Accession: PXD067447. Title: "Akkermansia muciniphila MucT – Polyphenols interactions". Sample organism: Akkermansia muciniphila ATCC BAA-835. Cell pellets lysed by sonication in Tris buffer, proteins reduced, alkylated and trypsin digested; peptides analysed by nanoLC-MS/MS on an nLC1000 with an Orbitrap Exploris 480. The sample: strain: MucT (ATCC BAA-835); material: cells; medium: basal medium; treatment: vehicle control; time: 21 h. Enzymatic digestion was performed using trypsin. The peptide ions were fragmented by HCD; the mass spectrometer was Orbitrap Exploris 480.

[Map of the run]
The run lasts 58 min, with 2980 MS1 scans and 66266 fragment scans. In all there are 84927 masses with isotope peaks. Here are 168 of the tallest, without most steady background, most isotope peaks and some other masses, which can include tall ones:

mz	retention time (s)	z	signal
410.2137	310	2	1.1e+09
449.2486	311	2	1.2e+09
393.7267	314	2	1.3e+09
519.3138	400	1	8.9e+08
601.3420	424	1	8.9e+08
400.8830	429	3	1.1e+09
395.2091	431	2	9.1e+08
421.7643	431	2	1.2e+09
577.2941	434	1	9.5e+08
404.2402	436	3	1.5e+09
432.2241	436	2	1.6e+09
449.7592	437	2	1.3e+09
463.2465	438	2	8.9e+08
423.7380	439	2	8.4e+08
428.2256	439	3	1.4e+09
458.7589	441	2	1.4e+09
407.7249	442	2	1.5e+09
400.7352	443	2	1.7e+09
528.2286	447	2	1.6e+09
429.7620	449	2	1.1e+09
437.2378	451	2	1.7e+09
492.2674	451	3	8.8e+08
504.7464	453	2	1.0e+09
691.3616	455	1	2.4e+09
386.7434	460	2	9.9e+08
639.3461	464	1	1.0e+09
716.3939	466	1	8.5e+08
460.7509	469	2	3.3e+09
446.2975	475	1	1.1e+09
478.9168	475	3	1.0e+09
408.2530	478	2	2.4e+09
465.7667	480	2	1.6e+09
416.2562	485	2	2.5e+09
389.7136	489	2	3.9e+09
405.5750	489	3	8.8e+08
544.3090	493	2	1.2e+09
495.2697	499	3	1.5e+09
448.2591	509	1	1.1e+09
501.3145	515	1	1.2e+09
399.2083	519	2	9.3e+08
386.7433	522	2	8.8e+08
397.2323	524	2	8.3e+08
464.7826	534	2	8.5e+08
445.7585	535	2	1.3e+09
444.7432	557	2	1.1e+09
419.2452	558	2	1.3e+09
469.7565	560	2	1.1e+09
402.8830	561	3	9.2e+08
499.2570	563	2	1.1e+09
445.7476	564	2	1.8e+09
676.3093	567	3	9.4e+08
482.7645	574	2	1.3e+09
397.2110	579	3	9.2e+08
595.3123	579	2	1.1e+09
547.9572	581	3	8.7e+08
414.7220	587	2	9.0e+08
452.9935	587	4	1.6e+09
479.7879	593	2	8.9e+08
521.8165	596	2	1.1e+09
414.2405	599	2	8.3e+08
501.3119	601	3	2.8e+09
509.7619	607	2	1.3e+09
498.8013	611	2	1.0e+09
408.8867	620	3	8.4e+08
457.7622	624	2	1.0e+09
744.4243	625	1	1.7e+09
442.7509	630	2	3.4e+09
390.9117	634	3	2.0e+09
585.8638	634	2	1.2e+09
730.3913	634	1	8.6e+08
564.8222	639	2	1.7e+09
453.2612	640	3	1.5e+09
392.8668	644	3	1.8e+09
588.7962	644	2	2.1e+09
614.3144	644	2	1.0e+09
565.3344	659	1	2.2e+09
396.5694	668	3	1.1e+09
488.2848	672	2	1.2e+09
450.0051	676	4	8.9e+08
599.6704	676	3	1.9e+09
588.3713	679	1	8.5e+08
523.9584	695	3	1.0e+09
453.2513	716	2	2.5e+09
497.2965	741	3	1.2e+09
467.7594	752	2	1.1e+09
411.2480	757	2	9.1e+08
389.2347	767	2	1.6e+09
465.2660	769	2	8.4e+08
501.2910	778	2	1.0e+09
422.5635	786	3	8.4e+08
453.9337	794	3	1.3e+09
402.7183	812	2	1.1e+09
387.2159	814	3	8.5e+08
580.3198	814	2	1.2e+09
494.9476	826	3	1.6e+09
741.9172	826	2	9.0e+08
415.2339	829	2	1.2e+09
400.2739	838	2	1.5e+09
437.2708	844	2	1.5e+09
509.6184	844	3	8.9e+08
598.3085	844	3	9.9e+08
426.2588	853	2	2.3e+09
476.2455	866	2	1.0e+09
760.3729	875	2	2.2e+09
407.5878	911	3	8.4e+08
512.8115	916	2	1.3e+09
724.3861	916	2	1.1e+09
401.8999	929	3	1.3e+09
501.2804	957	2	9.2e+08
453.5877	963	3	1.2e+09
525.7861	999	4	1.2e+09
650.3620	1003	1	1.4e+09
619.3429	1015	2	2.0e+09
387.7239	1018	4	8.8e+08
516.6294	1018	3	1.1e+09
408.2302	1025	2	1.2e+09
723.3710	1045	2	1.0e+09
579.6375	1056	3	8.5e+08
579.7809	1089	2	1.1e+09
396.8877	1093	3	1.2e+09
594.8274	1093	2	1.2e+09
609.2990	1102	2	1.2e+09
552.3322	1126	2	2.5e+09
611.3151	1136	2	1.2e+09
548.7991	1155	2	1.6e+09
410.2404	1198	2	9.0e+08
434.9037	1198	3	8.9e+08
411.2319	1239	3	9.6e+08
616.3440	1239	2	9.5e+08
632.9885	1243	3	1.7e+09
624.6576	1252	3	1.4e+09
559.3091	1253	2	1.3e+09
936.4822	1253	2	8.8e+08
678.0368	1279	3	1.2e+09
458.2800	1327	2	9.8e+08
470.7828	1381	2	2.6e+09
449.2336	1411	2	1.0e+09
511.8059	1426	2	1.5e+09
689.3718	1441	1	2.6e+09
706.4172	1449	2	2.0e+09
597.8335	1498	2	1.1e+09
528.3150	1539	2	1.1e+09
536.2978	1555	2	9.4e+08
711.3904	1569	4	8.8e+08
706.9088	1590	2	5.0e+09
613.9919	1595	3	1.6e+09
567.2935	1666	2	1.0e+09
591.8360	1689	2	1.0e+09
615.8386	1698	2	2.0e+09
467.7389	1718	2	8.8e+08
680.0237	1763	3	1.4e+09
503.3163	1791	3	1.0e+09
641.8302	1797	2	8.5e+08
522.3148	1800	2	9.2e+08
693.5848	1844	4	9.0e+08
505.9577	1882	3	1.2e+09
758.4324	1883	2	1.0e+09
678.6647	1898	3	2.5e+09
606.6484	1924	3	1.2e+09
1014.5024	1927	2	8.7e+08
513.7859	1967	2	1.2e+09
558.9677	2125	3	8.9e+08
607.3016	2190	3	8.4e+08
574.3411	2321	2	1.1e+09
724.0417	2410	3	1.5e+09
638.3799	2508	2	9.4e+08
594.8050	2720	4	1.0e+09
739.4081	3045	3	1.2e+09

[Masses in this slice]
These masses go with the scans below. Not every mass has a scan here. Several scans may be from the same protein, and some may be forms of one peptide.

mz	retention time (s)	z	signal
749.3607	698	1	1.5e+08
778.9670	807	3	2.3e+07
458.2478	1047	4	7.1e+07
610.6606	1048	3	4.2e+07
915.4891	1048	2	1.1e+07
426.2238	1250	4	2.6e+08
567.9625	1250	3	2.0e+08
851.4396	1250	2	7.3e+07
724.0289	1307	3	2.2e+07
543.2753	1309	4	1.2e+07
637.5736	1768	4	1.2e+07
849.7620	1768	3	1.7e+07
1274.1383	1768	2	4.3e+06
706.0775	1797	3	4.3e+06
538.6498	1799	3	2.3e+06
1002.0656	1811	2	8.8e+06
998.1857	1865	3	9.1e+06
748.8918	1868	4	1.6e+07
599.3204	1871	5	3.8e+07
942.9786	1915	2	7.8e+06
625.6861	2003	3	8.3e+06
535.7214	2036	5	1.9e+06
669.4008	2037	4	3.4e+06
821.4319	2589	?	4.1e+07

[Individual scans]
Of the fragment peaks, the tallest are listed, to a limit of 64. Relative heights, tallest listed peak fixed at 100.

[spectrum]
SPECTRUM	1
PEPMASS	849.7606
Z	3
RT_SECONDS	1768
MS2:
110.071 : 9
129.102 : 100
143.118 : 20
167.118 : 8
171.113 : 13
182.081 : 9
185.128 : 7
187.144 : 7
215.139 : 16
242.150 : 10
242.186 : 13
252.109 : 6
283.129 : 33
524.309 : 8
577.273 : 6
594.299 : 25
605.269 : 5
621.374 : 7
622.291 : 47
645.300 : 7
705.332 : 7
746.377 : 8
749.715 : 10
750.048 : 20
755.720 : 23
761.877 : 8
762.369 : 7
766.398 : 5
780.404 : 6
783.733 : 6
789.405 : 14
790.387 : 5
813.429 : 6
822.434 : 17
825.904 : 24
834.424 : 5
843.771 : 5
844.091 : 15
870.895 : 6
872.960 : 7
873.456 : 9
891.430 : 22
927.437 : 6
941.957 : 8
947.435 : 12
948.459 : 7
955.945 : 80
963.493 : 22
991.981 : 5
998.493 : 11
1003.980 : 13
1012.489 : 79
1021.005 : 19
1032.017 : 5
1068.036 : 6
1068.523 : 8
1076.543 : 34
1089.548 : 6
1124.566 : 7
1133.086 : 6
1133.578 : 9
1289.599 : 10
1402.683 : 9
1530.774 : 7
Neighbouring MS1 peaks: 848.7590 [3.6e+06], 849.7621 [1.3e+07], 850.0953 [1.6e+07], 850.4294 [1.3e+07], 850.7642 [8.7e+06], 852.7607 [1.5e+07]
Labelled peaks: 110.07 H immonium, 143.12 a2, 171.11 b2, 182.08 y1, 185.13 internal LA, 187.14 internal IT-CO, 215.14 internal IT, 242.15 b3, 242.19 internal LK, 252.11 internal NH, 283.13 y2, 524.31 y4, 594.30 a6, 605.27 b6-NH3, 622.29 b6, 705.33 b13 2+, 761.88 b14 2+, 789.41 y13-NH3 2+, 790.39 b8, 825.90 b15 2+, 844.09 precursor-NH3 3+, 891.43 b16 2+, 947.44 b17-NH3 2+, 955.95 b17 2+, 963.49 y16 2+, 1003.98 b18-NH3 2+, 1012.49 b18 2+, 1032.02 y17 2+, 1076.54 b19 2+, 1124.57 b20-NH3 2+, 1133.09 b20 2+
Candidate sequences:
  GLAENHPAYERGNIQMELKITY: secure, 99%
Protein: Transcriptional regulator, MarR family with acetyltransferase activity (Amuc_0834, B2UQD2)

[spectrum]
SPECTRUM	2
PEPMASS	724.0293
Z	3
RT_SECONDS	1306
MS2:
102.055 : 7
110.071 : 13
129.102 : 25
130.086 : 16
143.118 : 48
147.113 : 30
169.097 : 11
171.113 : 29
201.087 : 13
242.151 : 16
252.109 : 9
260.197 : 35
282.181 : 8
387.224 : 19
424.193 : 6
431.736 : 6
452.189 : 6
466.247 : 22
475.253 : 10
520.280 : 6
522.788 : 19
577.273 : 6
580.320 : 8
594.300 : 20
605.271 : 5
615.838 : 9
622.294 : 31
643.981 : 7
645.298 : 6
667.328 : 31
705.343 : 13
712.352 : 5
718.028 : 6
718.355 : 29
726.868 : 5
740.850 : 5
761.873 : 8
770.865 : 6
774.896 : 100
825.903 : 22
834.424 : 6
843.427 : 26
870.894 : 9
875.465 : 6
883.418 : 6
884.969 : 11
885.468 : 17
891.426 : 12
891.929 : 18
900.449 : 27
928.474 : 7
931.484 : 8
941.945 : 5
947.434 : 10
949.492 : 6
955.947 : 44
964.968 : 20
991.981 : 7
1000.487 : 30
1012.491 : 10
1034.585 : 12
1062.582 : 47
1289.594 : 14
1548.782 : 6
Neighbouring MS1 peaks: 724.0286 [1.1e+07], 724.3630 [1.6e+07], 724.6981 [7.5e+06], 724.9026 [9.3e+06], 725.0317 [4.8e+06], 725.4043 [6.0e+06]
Compared with scan 1, the neutral mass is about 377.19 Da lighter. Shared peaks include that scan's b2, b3, b6, b14 2+, b15 2+, b16 2+, b17 2+ and b18 2+. Shifted by that mass, divided by the ion's charge: scan 1's y4 to 147.11 (y1 here), y16 2+ to 774.90 (y13 2+ here), y17 2+ to 843.43 (y14 2+ here).
Labelled peaks: 102.06 E immonium, 110.07 H immonium, 129.10 y1-H2O, 130.09 y1-NH3, 143.12 a2, 147.11 y1, 169.10 internal PA, 171.11 b2, 201.09 internal AE, 242.15 b3, 252.11 internal NH, 260.20 y2, 452.19 internal AENH, 520.28 y4, 594.30 a6, 605.27 b6-NH3, 622.29 b6, 667.33 y17 3+, 718.03 precursor-H2O 3+, 718.36 precursor-NH3 3+, 761.87 b14 2+, 774.90 y13 2+, 825.90 b15 2+, 834.42 y14-H2O 2+, 843.43 y14 2+, 875.47 y7, 891.43 b16 2+, 891.93 y15-NH3 2+, 900.45 y15 2+, 947.43 b17-NH3 2+, 955.95 b17 2+, 964.97 y16 2+, 991.98 y17-NH3 2+, 1000.49 y17 2+, 1012.49 b18 2+, 1548.78 y13
Candidate sequences:
  GLAENHPAYERGNIQMELK: secure, 99%
Protein: Transcriptional regulator, MarR family with acetyltransferase activity (Amuc_0834, B2UQD2)

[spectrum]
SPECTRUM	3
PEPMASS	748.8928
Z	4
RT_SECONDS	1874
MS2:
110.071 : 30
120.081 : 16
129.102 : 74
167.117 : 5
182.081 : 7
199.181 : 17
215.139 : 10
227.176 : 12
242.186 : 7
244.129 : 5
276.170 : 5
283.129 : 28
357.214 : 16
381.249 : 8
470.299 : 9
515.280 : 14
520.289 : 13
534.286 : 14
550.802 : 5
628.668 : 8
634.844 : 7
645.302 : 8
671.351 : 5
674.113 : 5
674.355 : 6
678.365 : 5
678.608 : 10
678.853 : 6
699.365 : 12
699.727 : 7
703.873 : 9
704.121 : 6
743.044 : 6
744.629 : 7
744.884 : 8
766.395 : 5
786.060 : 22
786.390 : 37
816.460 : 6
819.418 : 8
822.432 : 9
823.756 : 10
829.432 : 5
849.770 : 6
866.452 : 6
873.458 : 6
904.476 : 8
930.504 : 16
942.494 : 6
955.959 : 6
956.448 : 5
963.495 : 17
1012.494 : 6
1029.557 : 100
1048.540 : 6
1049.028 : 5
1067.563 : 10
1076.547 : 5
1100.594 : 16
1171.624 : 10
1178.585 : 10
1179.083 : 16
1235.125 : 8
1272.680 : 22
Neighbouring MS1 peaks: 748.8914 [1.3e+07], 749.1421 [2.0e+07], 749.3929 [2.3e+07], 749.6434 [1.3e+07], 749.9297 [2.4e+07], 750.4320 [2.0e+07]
Compared with scan 1, this peptide measures about 445.28 Da heavier. Recurring here: scan 1's y1, y2 and y16 2+. Moved by the same mass, divided by the ion's charge: scan 1's b6 to 1067.56 (b10 here), b15 2+ to 1048.54 (b19 2+ here), b17 2+ to 1178.59 (b21 2+ here), b18 2+ to 1235.13 (b22 2+ here).
Labelled peaks: 110.07 H immonium, 120.08 F immonium, 182.08 y1, 283.13 y2, 534.29 b10 2+, 699.37 b19 3+, 743.04 b20 3+, 744.63 precursor-NH3 4+, 744.88 precursor-NH3 4+ M+1, 786.06 b21 3+, 786.39 b21 3+ M+1, 816.46 b8, 823.76 b22 3+, 849.77 y22 3+, 866.45 b23 3+, 930.50 b9, 963.50 y16 2+, 1048.54 b19 2+, 1067.56 b10, 1178.59 b21 2+, 1179.08 b21 2+ M+1, 1235.13 b22 2+
Candidate sequences:
  LGFKGLAENHPAYERGNIQMELKITY: probable, 90%
Protein: Transcriptional regulator, MarR family with acetyltransferase activity (Amuc_0834, B2UQD2)

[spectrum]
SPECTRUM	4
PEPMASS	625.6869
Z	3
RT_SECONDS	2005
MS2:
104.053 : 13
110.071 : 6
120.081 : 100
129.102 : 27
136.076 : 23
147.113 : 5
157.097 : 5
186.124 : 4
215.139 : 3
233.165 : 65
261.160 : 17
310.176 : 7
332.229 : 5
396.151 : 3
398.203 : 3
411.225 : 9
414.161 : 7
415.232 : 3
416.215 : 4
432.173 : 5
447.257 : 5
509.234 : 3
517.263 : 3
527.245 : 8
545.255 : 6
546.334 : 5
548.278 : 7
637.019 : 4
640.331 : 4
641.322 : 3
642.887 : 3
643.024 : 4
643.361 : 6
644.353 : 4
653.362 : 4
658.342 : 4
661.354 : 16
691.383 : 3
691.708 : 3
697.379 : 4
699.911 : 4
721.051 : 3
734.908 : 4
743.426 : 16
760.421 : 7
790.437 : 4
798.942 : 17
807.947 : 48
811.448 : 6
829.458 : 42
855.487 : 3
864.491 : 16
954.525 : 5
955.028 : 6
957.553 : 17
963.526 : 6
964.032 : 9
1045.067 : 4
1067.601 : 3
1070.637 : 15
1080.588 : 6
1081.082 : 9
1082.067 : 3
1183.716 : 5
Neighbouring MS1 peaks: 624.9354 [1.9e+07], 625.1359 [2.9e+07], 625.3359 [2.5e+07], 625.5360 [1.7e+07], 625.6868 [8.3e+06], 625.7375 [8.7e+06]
Labelled peaks: 110.07 H immonium, 120.08 F immonium, 129.10 y1-H2O, 136.08 Y immonium, 147.11 y1, 215.14 internal TL, 233.17 a2, 261.16 b2, 310.18 y2, 411.23 y3, 415.23 y7 2+, 416.22 internal SNTL, 432.17 internal ESNT, 548.28 y4, 642.89 y11 2+, 643.36 y5-H2O, 699.91 y12 2+, 734.91 y13-NH3 2+, 743.43 y13 2+, 798.94 y14-H2O 2+, 807.95 y14 2+, 811.45 y7-H2O, 829.46 y7, 855.49 y15-H2O 2+, 864.49 y15 2+, 957.55 y8, 1070.64 y9, 1183.72 y10
Candidate sequences:
  FLESNTLLKPAIHTYK: secure, 99%
Protein: Transcriptional regulator, MarR family with acetyltransferase activity (Amuc_0834, B2UQD2)

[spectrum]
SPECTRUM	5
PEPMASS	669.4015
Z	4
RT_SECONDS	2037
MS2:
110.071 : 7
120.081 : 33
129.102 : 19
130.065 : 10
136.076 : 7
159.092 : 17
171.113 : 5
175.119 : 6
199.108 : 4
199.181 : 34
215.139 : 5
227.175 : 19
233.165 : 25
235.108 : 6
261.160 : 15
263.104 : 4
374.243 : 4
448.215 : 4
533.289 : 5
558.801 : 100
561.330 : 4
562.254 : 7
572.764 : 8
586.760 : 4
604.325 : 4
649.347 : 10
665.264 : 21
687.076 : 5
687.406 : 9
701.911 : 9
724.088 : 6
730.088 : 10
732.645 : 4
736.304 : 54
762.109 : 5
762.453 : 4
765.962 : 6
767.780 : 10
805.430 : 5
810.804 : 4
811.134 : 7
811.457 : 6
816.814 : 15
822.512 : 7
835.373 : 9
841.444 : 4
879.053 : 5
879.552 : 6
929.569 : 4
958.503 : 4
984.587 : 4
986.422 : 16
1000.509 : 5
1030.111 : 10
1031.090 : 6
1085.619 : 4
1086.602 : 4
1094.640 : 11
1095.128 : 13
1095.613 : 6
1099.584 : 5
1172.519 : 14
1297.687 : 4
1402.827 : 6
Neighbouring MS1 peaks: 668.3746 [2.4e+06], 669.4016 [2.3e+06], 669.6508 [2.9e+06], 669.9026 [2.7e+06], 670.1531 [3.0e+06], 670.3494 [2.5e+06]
Labelled peaks: 110.07 H immonium, 120.08 F immonium, 129.10 y1-H2O, 136.08 Y immonium, 199.18 a2, 227.18 b2, 374.24 b3, 561.33 y9 2+, 687.08 y18 3+, 687.41 y18 3+ M+1, 701.91 y12 2+, 730.09 y19 3+, 765.96 y13 2+, 767.78 y20 3+, 816.81 y21 3+, 822.51 y14 2+, 879.05 y15 2+, 879.55 y15 2+ M+1, 929.57 y16 2+, 984.59 y8, 1030.11 y18 2+, 1085.62 y19-H2O 2+, 1094.64 y19 2+, 1402.83 y12
Candidate sequences:
  ILFLESNTLLKPAIHTYKKLGFK: secure, 99%
Protein: Transcriptional regulator, MarR family with acetyltransferase activity (Amuc_0834, B2UQD2)
Further peaks fit a co-eluting peptide: FLLNHDMDWVACNSGER [z=3] - 175.12 y1, 261.16 b2, 448.22 y4, 665.26 y6, 736.30 y7, 835.37 y8, 1172.52 b9

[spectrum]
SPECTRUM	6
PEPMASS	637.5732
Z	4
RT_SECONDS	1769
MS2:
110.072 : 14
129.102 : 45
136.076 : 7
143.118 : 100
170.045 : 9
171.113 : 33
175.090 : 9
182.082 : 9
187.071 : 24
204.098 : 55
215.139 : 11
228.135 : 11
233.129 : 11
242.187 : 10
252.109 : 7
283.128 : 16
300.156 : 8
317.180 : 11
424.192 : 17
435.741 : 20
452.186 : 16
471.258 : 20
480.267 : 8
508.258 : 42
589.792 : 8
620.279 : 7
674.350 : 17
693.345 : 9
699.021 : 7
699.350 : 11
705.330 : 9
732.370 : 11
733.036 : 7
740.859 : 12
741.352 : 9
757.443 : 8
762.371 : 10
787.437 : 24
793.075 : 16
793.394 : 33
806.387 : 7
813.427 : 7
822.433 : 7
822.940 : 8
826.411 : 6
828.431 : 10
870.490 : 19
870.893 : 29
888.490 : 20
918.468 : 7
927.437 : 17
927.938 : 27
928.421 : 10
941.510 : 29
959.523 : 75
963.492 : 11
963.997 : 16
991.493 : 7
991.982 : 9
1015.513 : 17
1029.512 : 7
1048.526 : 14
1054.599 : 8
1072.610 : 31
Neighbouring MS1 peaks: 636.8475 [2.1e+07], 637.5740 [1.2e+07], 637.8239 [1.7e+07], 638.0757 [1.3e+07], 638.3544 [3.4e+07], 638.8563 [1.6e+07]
The same neutral mass as scan 1, in a different charge state and at about the same time. Shared peaks include that scan's b2, b13 2+, y1, y2 and y16 2+.
Labelled peaks: 110.07 H immonium, 136.08 Y immonium, 143.12 a2, 171.11 b2, 182.08 y1, 283.13 y2, 452.19 internal AENH, 705.33 b13 2+, 963.49 y16 2+, 964.00 y16 2+ M+1
Candidate sequences:
  GLAENHPAYERGNIQMELKITY: probable, 90%
Protein: Transcriptional regulator, MarR family with acetyltransferase activity (Amuc_0834, B2UQD2)
Further peaks fit a co-eluting peptide: AMTKLEITAINA [z=2] - 204.10 y2, 317.18 y3, 674.35 b6, 787.44 b7, 888.49 b8, 959.52 b9, 1072.61 b10

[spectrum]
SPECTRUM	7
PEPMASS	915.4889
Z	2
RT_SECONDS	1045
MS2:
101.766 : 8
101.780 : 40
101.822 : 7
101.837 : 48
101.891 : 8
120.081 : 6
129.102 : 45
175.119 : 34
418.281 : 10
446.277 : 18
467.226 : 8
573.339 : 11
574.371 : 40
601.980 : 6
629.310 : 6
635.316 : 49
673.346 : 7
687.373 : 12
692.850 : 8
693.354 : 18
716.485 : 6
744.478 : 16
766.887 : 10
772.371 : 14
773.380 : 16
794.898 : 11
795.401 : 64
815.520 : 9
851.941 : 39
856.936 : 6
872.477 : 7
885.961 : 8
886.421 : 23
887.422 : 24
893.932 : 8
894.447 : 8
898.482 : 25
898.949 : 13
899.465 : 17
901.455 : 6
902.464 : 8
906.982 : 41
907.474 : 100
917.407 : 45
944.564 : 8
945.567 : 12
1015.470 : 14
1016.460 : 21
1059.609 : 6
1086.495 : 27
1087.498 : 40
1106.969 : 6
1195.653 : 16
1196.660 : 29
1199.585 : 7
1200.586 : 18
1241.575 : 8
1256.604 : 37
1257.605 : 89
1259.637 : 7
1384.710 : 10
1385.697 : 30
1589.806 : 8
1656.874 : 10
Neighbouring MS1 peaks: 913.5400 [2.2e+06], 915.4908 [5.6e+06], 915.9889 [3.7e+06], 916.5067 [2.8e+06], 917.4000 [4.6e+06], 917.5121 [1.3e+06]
Labelled peaks: 120.08 F immonium, 175.12 y1, 418.28 a4, 446.28 b4, 467.23 y3, 574.37 b5, 635.32 y5, 692.85 y12 2+, 716.49 a7, 744.48 b7, 772.37 y6, 794.90 y14 2+, 815.52 b8, 886.42 y7, 887.42 y7 M+1, 906.98 precursor-NH3 2+, 944.56 b9, 1015.47 y8, 1086.50 y9, 1195.65 b11, 1199.59 y10, 1256.60 y11, 1384.71 y12
Candidate sequences:
  KLGFKGLAENHPAYER: secure, 99%
Protein: Transcriptional regulator, MarR family with acetyltransferase activity (Amuc_0834, B2UQD2)

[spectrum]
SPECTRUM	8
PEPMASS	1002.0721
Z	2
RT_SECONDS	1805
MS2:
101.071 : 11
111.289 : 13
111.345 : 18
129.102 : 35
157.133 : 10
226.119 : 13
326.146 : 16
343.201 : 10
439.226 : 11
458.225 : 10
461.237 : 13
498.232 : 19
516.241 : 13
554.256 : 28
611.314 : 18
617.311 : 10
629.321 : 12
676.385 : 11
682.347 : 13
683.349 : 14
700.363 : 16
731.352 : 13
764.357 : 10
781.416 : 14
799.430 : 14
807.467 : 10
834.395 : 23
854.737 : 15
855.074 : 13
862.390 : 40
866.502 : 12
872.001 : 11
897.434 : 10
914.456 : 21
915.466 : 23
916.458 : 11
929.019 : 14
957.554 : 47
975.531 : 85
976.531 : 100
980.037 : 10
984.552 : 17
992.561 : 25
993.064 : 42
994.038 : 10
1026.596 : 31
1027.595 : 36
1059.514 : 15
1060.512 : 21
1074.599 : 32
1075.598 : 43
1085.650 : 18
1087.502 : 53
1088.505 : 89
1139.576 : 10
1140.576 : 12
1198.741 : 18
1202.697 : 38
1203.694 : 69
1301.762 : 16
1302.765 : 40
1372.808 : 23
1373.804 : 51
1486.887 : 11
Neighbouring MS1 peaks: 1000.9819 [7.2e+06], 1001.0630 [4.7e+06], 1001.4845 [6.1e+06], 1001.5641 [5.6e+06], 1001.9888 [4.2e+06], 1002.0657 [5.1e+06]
Against scan 4, the neutral mass is about 128.09 Da heavier. Shifted by that mass, divided by the ion's charge: that scan's y4 to 676.39 (y5 here), y7 to 957.55 (y8 here), y8 to 1085.65 (y9 here), y9 to 1198.74 (y10 here), y13 2+ to 807.47 (y14 2+ here).
Labelled peaks: 129.10 y1-H2O, 676.39 y5, 807.47 y14 2+, 872.00 y15 2+, 929.02 b16 2+, 957.55 y8, 993.06 precursor-H2O 2+, 1085.65 y9, 1198.74 y10
Candidate sequences:
  FLESNTLLKPAIHTYKK: probable, 85%
Protein: Transcriptional regulator, MarR family with acetyltransferase activity (Amuc_0834, B2UQD2)

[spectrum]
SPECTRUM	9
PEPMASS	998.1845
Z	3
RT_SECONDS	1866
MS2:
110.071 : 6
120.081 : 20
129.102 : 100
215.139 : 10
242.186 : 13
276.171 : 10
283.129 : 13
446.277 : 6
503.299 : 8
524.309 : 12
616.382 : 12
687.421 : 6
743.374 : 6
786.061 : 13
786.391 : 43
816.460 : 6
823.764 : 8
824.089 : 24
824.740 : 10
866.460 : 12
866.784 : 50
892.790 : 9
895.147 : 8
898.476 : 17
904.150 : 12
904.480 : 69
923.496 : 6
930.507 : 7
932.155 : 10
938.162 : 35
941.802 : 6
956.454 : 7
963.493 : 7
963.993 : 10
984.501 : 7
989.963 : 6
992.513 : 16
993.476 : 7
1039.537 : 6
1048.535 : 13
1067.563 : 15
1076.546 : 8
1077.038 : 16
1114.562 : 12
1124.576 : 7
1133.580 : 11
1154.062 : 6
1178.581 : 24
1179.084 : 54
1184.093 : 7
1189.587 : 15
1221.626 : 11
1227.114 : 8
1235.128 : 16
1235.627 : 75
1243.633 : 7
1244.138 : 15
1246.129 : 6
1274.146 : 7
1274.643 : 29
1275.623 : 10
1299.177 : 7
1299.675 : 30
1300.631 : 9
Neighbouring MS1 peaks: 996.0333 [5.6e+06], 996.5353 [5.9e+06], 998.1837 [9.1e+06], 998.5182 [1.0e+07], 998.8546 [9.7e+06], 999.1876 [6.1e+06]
The same neutral mass as scan 3, in a different charge state and at about the same time. Recurring here: that scan's b8, b9, b10, b19 2+, b21 2+, b22 2+, y2 and y16 2+.
Labelled peaks: 110.07 H immonium, 120.08 F immonium, 283.13 y2, 446.28 b4, 503.30 b5, 524.31 y4, 616.38 b6, 687.42 b7, 816.46 b8, 930.51 b9, 963.49 y16 2+, 963.99 y16 2+ M+1, 984.50 b18 2+, 992.51 precursor-NH3 3+, 1039.54 b19-H2O 2+, 1048.54 b19 2+, 1067.56 b10, 1178.58 b21 2+, 1179.08 b21 2+ M+1, 1235.13 b22 2+, 1235.63 y10-NH3, 1274.15 y22 2+, 1299.18 b23 2+
Candidate sequences:
  LGFKGLAENHPAYERGNIQMELKITY: secure, 99%
Protein: Transcriptional regulator, MarR family with acetyltransferase activity (Amuc_0834, B2UQD2)

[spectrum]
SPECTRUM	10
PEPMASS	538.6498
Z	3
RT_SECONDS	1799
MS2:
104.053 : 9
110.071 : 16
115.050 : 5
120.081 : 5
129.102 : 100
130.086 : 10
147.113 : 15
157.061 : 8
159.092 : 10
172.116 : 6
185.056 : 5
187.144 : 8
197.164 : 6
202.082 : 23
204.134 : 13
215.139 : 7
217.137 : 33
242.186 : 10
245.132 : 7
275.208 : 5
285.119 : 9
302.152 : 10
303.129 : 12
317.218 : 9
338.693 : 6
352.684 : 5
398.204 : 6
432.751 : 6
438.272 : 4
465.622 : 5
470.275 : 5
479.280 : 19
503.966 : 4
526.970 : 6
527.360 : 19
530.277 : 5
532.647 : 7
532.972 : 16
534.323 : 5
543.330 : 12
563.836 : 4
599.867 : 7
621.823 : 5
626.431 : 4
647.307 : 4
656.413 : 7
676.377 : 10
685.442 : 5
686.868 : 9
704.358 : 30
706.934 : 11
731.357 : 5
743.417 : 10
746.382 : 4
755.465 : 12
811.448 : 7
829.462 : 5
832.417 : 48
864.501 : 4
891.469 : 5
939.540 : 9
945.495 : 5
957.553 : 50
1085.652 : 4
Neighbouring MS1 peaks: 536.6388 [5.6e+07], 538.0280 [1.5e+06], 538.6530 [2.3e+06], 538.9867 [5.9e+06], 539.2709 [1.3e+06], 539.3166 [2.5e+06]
Compared with scan 8, this peptide measures about 389.20 Da lighter. Recurring here: that scan's y5, y8 and y9.
Labelled peaks: 110.07 H immonium, 129.10 y1-H2O, 130.09 y1-NH3, 147.11 y1, 185.06 b2-NH3, 202.08 b2, 275.21 y2, 285.12 b3-H2O, 303.13 b3, 338.69 y5 2+, 398.20 b4-H2O, 438.27 y3, 470.28 y8-H2O 2+, 479.28 y8 2+, 530.28 internal HTYK, 532.65 precursor-H2O 3+, 532.97 precursor-NH3 3+, 534.32 y9-H2O 2+, 543.33 y9 2+, 599.87 y10 2+, 656.41 y11 2+, 676.38 y5, 706.93 y12 2+, 939.54 y8-H2O, 957.55 y8, 1085.65 y9
Candidate sequences:
  SNTLLKPAIHTYKK: secure, 99%
Protein: Transcriptional regulator, MarR family with acetyltransferase activity (Amuc_0834, B2UQD2)

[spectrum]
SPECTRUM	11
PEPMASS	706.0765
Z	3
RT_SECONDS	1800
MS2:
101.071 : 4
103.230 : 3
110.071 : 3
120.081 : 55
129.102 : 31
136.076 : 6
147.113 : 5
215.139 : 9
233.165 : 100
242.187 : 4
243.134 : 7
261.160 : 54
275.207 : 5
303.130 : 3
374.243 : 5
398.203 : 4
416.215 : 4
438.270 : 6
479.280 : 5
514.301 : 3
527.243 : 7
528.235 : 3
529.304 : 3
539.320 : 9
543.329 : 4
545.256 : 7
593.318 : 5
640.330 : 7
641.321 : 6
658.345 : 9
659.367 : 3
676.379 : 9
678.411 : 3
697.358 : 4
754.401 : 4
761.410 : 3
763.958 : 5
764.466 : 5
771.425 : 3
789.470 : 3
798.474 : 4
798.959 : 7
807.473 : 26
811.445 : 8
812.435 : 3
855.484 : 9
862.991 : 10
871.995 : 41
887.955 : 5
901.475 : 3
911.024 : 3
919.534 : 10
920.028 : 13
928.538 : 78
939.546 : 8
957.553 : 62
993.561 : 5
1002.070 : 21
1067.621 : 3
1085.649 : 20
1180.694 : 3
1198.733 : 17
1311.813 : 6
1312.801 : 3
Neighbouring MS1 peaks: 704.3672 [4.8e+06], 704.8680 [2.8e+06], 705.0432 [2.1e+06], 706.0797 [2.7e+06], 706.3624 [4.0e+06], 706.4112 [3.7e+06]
Against scan 8, the neutral mass is about 113.08 Da heavier. Shared peaks include that scan's y5, y8, y9, y10, y14 2+ and y15 2+.
Labelled peaks: 110.07 H immonium, 120.08 F immonium, 129.10 y1-H2O, 136.08 Y immonium, 147.11 y1, 215.14 internal TL, 233.17 a2, 242.19 internal LK, 243.13 internal LE, 261.16 b2, 275.21 y2, 303.13 internal SNT, 374.24 b3, 416.22 internal SNTL, 438.27 y3, 479.28 y8 2+, 539.32 y4, 543.33 y9 2+, 676.38 y5, 763.96 y13 2+, 764.47 y13 2+ M+1, 789.47 y6, 798.47 y14-H2O 2+, 798.96 y14-NH3 2+, 807.47 y14 2+, 862.99 y15-H2O 2+, 872.00 y15 2+, 901.48 b8-NH3, 919.53 y16-H2O 2+, 920.03 y16-NH3 2+, 928.54 y16 2+, 939.55 y8-H2O, 957.55 y8, 993.56 y17-NH3 2+, 1002.07 y17 2+, 1085.65 y9, 1198.73 y10, 1311.81 y11
Candidate sequences:
  LFLESNTLLKPAIHTYKK: secure, 99%
Protein: Transcriptional regulator, MarR family with acetyltransferase activity (Amuc_0834, B2UQD2)

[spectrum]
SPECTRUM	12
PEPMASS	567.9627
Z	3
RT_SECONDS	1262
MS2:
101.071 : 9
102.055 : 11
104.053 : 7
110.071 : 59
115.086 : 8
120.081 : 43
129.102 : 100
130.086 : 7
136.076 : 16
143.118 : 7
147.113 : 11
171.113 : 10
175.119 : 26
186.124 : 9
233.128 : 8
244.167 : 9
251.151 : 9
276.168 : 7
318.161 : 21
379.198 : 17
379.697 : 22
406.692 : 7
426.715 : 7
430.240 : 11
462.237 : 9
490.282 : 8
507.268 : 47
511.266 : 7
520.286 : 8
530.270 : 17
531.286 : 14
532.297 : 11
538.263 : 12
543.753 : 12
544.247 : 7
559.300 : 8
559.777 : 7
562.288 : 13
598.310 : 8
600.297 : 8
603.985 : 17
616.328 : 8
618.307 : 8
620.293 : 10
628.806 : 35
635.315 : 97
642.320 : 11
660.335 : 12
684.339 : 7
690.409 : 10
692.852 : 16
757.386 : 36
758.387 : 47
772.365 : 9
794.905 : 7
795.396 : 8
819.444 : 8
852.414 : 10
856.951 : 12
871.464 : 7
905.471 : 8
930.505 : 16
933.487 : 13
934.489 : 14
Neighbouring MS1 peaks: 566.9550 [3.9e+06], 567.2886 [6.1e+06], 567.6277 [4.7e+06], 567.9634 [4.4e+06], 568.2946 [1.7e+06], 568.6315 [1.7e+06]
Against scan 7, this peptide measures about 128.10 Da lighter. Recurring here: that scan's y1, y5, y12 2+ and y14 2+.
Labelled peaks: 102.06 E immonium, 110.07 H immonium, 120.08 F immonium, 136.08 Y immonium, 143.12 a2, 171.11 b2, 175.12 y1, 186.12 internal KG, 318.16 y5 2+, 462.24 y12 3+, 530.27 y14 3+, 538.26 y4, 543.75 y9 2+, 562.29 precursor-NH3 3+, 600.30 y10 2+, 620.29 y11-NH3 2+, 628.81 y11 2+, 635.32 y5, 684.34 y12-NH3 2+, 692.85 y12 2+, 757.39 y13-H2O 2+, 794.91 y14 2+, 930.51 b9
Candidate sequences:
  LGFKGLAENHPAYER: secure, 99%
Protein: Transcriptional regulator, MarR family with acetyltransferase activity (Amuc_0834, B2UQD2)

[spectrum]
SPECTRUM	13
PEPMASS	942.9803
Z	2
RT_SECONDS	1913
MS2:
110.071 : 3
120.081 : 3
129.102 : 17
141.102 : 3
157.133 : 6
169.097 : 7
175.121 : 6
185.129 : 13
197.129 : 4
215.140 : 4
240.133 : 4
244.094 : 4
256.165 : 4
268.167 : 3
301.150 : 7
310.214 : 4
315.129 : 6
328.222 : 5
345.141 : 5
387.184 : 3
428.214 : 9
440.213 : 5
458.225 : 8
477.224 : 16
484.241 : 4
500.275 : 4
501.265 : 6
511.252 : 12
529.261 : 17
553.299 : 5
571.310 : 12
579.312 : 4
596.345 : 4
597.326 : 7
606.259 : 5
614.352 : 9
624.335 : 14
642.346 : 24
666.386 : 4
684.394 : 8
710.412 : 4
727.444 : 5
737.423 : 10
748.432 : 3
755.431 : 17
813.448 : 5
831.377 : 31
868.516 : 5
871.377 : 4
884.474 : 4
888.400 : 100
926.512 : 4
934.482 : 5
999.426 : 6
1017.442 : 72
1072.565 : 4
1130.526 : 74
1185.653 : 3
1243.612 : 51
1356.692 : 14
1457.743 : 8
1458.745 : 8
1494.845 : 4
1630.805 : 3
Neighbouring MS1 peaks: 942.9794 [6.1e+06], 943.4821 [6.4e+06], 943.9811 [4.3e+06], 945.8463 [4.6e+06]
Labelled peaks: 157.13 a2, 175.12 y1, 185.13 b2, 197.13 internal TL-H2O, 215.14 internal TL, 244.09 internal AGD, 256.17 b3, 310.21 internal TLL-H2O, 315.13 internal QEG, 328.22 internal TLL, 345.14 internal AGDT, 387.18 internal GDTL, 428.21 b5, 477.22 y4, 501.27 a6, 511.25 b6-H2O, 529.26 b6, 614.35 a7, 624.34 b7-H2O, 642.35 b7, 737.42 b8-H2O, 755.43 b8, 831.38 y7, 868.52 b9, 871.38 y8-NH3, 888.40 y8, 999.43 y9-H2O, 1017.44 y9, 1130.53 y10, 1243.61 y11, 1356.69 y12, 1457.74 y13, 1458.75 y13 M+1
Candidate sequences:
  LAAGDTLLLEGPQEGMNR: secure, 99%
Protein: TrkA-C domain protein (Amuc_1490, B2UL39)

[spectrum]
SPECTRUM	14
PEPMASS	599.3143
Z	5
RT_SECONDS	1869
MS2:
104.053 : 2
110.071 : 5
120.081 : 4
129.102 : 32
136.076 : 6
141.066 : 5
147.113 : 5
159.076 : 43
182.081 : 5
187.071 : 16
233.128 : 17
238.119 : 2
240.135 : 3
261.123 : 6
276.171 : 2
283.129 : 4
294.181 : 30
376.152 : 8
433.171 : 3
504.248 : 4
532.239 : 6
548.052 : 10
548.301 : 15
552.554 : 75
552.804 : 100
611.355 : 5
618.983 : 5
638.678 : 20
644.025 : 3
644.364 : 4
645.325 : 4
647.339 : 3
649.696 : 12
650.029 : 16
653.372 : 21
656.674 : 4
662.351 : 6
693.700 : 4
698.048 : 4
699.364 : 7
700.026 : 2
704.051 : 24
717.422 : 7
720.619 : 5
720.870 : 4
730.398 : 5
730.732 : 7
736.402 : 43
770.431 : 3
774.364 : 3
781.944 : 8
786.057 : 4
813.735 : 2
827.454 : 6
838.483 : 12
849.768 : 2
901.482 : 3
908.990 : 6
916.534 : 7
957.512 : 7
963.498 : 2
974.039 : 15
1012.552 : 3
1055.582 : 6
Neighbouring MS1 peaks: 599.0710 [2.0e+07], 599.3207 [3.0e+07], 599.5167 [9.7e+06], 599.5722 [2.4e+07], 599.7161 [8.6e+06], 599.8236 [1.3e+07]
Same neutral mass as scan 3, in a different charge state and at about the same time. Shared peaks include scan 3's b19 3+, b21 3+, y1, y2, y16 2+ and y22 3+.
Labelled peaks: 104.05 M immonium, 110.07 H immonium, 120.08 F immonium, 136.08 Y immonium, 182.08 y1, 283.13 y2, 618.98 b17 3+, 656.67 b18 3+, 699.36 b19 3+, 786.06 b21 3+, 849.77 y22 3+, 963.50 y16 2+
Candidate sequences:
  LGFKGLAENHPAYERGNIQMELKITY: probable, 90%
Protein: Transcriptional regulator, MarR family with acetyltransferase activity (Amuc_0834, B2UQD2)

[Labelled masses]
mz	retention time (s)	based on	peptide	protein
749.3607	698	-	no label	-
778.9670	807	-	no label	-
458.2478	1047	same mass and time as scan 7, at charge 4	KLGFKGLAENHPAYER	Transcriptional regulator, MarR family with acetyltransferase activity (B2UQD2)
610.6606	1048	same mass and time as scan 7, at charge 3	KLGFKGLAENHPAYER	Transcriptional regulator, MarR family with acetyltransferase activity (B2UQD2)
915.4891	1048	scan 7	KLGFKGLAENHPAYER	Transcriptional regulator, MarR family with acetyltransferase activity (B2UQD2)
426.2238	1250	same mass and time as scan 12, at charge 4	LGFKGLAENHPAYER	Transcriptional regulator, MarR family with acetyltransferase activity (B2UQD2)
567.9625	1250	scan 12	LGFKGLAENHPAYER	Transcriptional regulator, MarR family with acetyltransferase activity (B2UQD2)
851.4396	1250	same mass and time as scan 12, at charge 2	LGFKGLAENHPAYER	Transcriptional regulator, MarR family with acetyltransferase activity (B2UQD2)
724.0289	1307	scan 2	GLAENHPAYERGNIQMELK	Transcriptional regulator, MarR family with acetyltransferase activity (B2UQD2)
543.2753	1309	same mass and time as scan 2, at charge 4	GLAENHPAYERGNIQMELK	Transcriptional regulator, MarR family with acetyltransferase activity (B2UQD2)
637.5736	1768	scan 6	GLAENHPAYERGNIQMELKITY	Transcriptional regulator, MarR family with acetyltransferase activity (B2UQD2)
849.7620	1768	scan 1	GLAENHPAYERGNIQMELKITY	Transcriptional regulator, MarR family with acetyltransferase activity (B2UQD2)
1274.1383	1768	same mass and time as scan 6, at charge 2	GLAENHPAYERGNIQMELKITY	Transcriptional regulator, MarR family with acetyltransferase activity (B2UQD2)
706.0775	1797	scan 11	LFLESNTLLKPAIHTYKK	Transcriptional regulator, MarR family with acetyltransferase activity (B2UQD2)
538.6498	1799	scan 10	SNTLLKPAIHTYKK	Transcriptional regulator, MarR family with acetyltransferase activity (B2UQD2)
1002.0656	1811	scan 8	FLESNTLLKPAIHTYKK	Transcriptional regulator, MarR family with acetyltransferase activity (B2UQD2)
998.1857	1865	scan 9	LGFKGLAENHPAYERGNIQMELKITY	Transcriptional regulator, MarR family with acetyltransferase activity (B2UQD2)
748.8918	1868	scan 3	LGFKGLAENHPAYERGNIQMELKITY	Transcriptional regulator, MarR family with acetyltransferase activity (B2UQD2)
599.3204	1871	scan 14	LGFKGLAENHPAYERGNIQMELKITY	Transcriptional regulator, MarR family with acetyltransferase activity (B2UQD2)
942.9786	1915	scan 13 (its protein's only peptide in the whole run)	LAAGDTLLLEGPQEGMNR	TrkA-C domain protein (B2UL39) (rests on one peptide)
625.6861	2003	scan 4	FLESNTLLKPAIHTYK	Transcriptional regulator, MarR family with acetyltransferase activity (B2UQD2)
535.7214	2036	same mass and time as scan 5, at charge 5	ILFLESNTLLKPAIHTYKKLGFK	Transcriptional regulator, MarR family with acetyltransferase activity (B2UQD2)
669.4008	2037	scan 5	ILFLESNTLLKPAIHTYKKLGFK	Transcriptional regulator, MarR family with acetyltransferase activity (B2UQD2)
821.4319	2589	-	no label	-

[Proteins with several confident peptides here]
- Scans 1, 2, 3, 4, 5, 6, 7, 8, 9, 10, 11, 12 and 14: 10 peptides of Transcriptional regulator, MarR family with acetyltransferase activity (Amuc_0834, B2UQD2). These scans cover residues 274-318 of its 318 residues.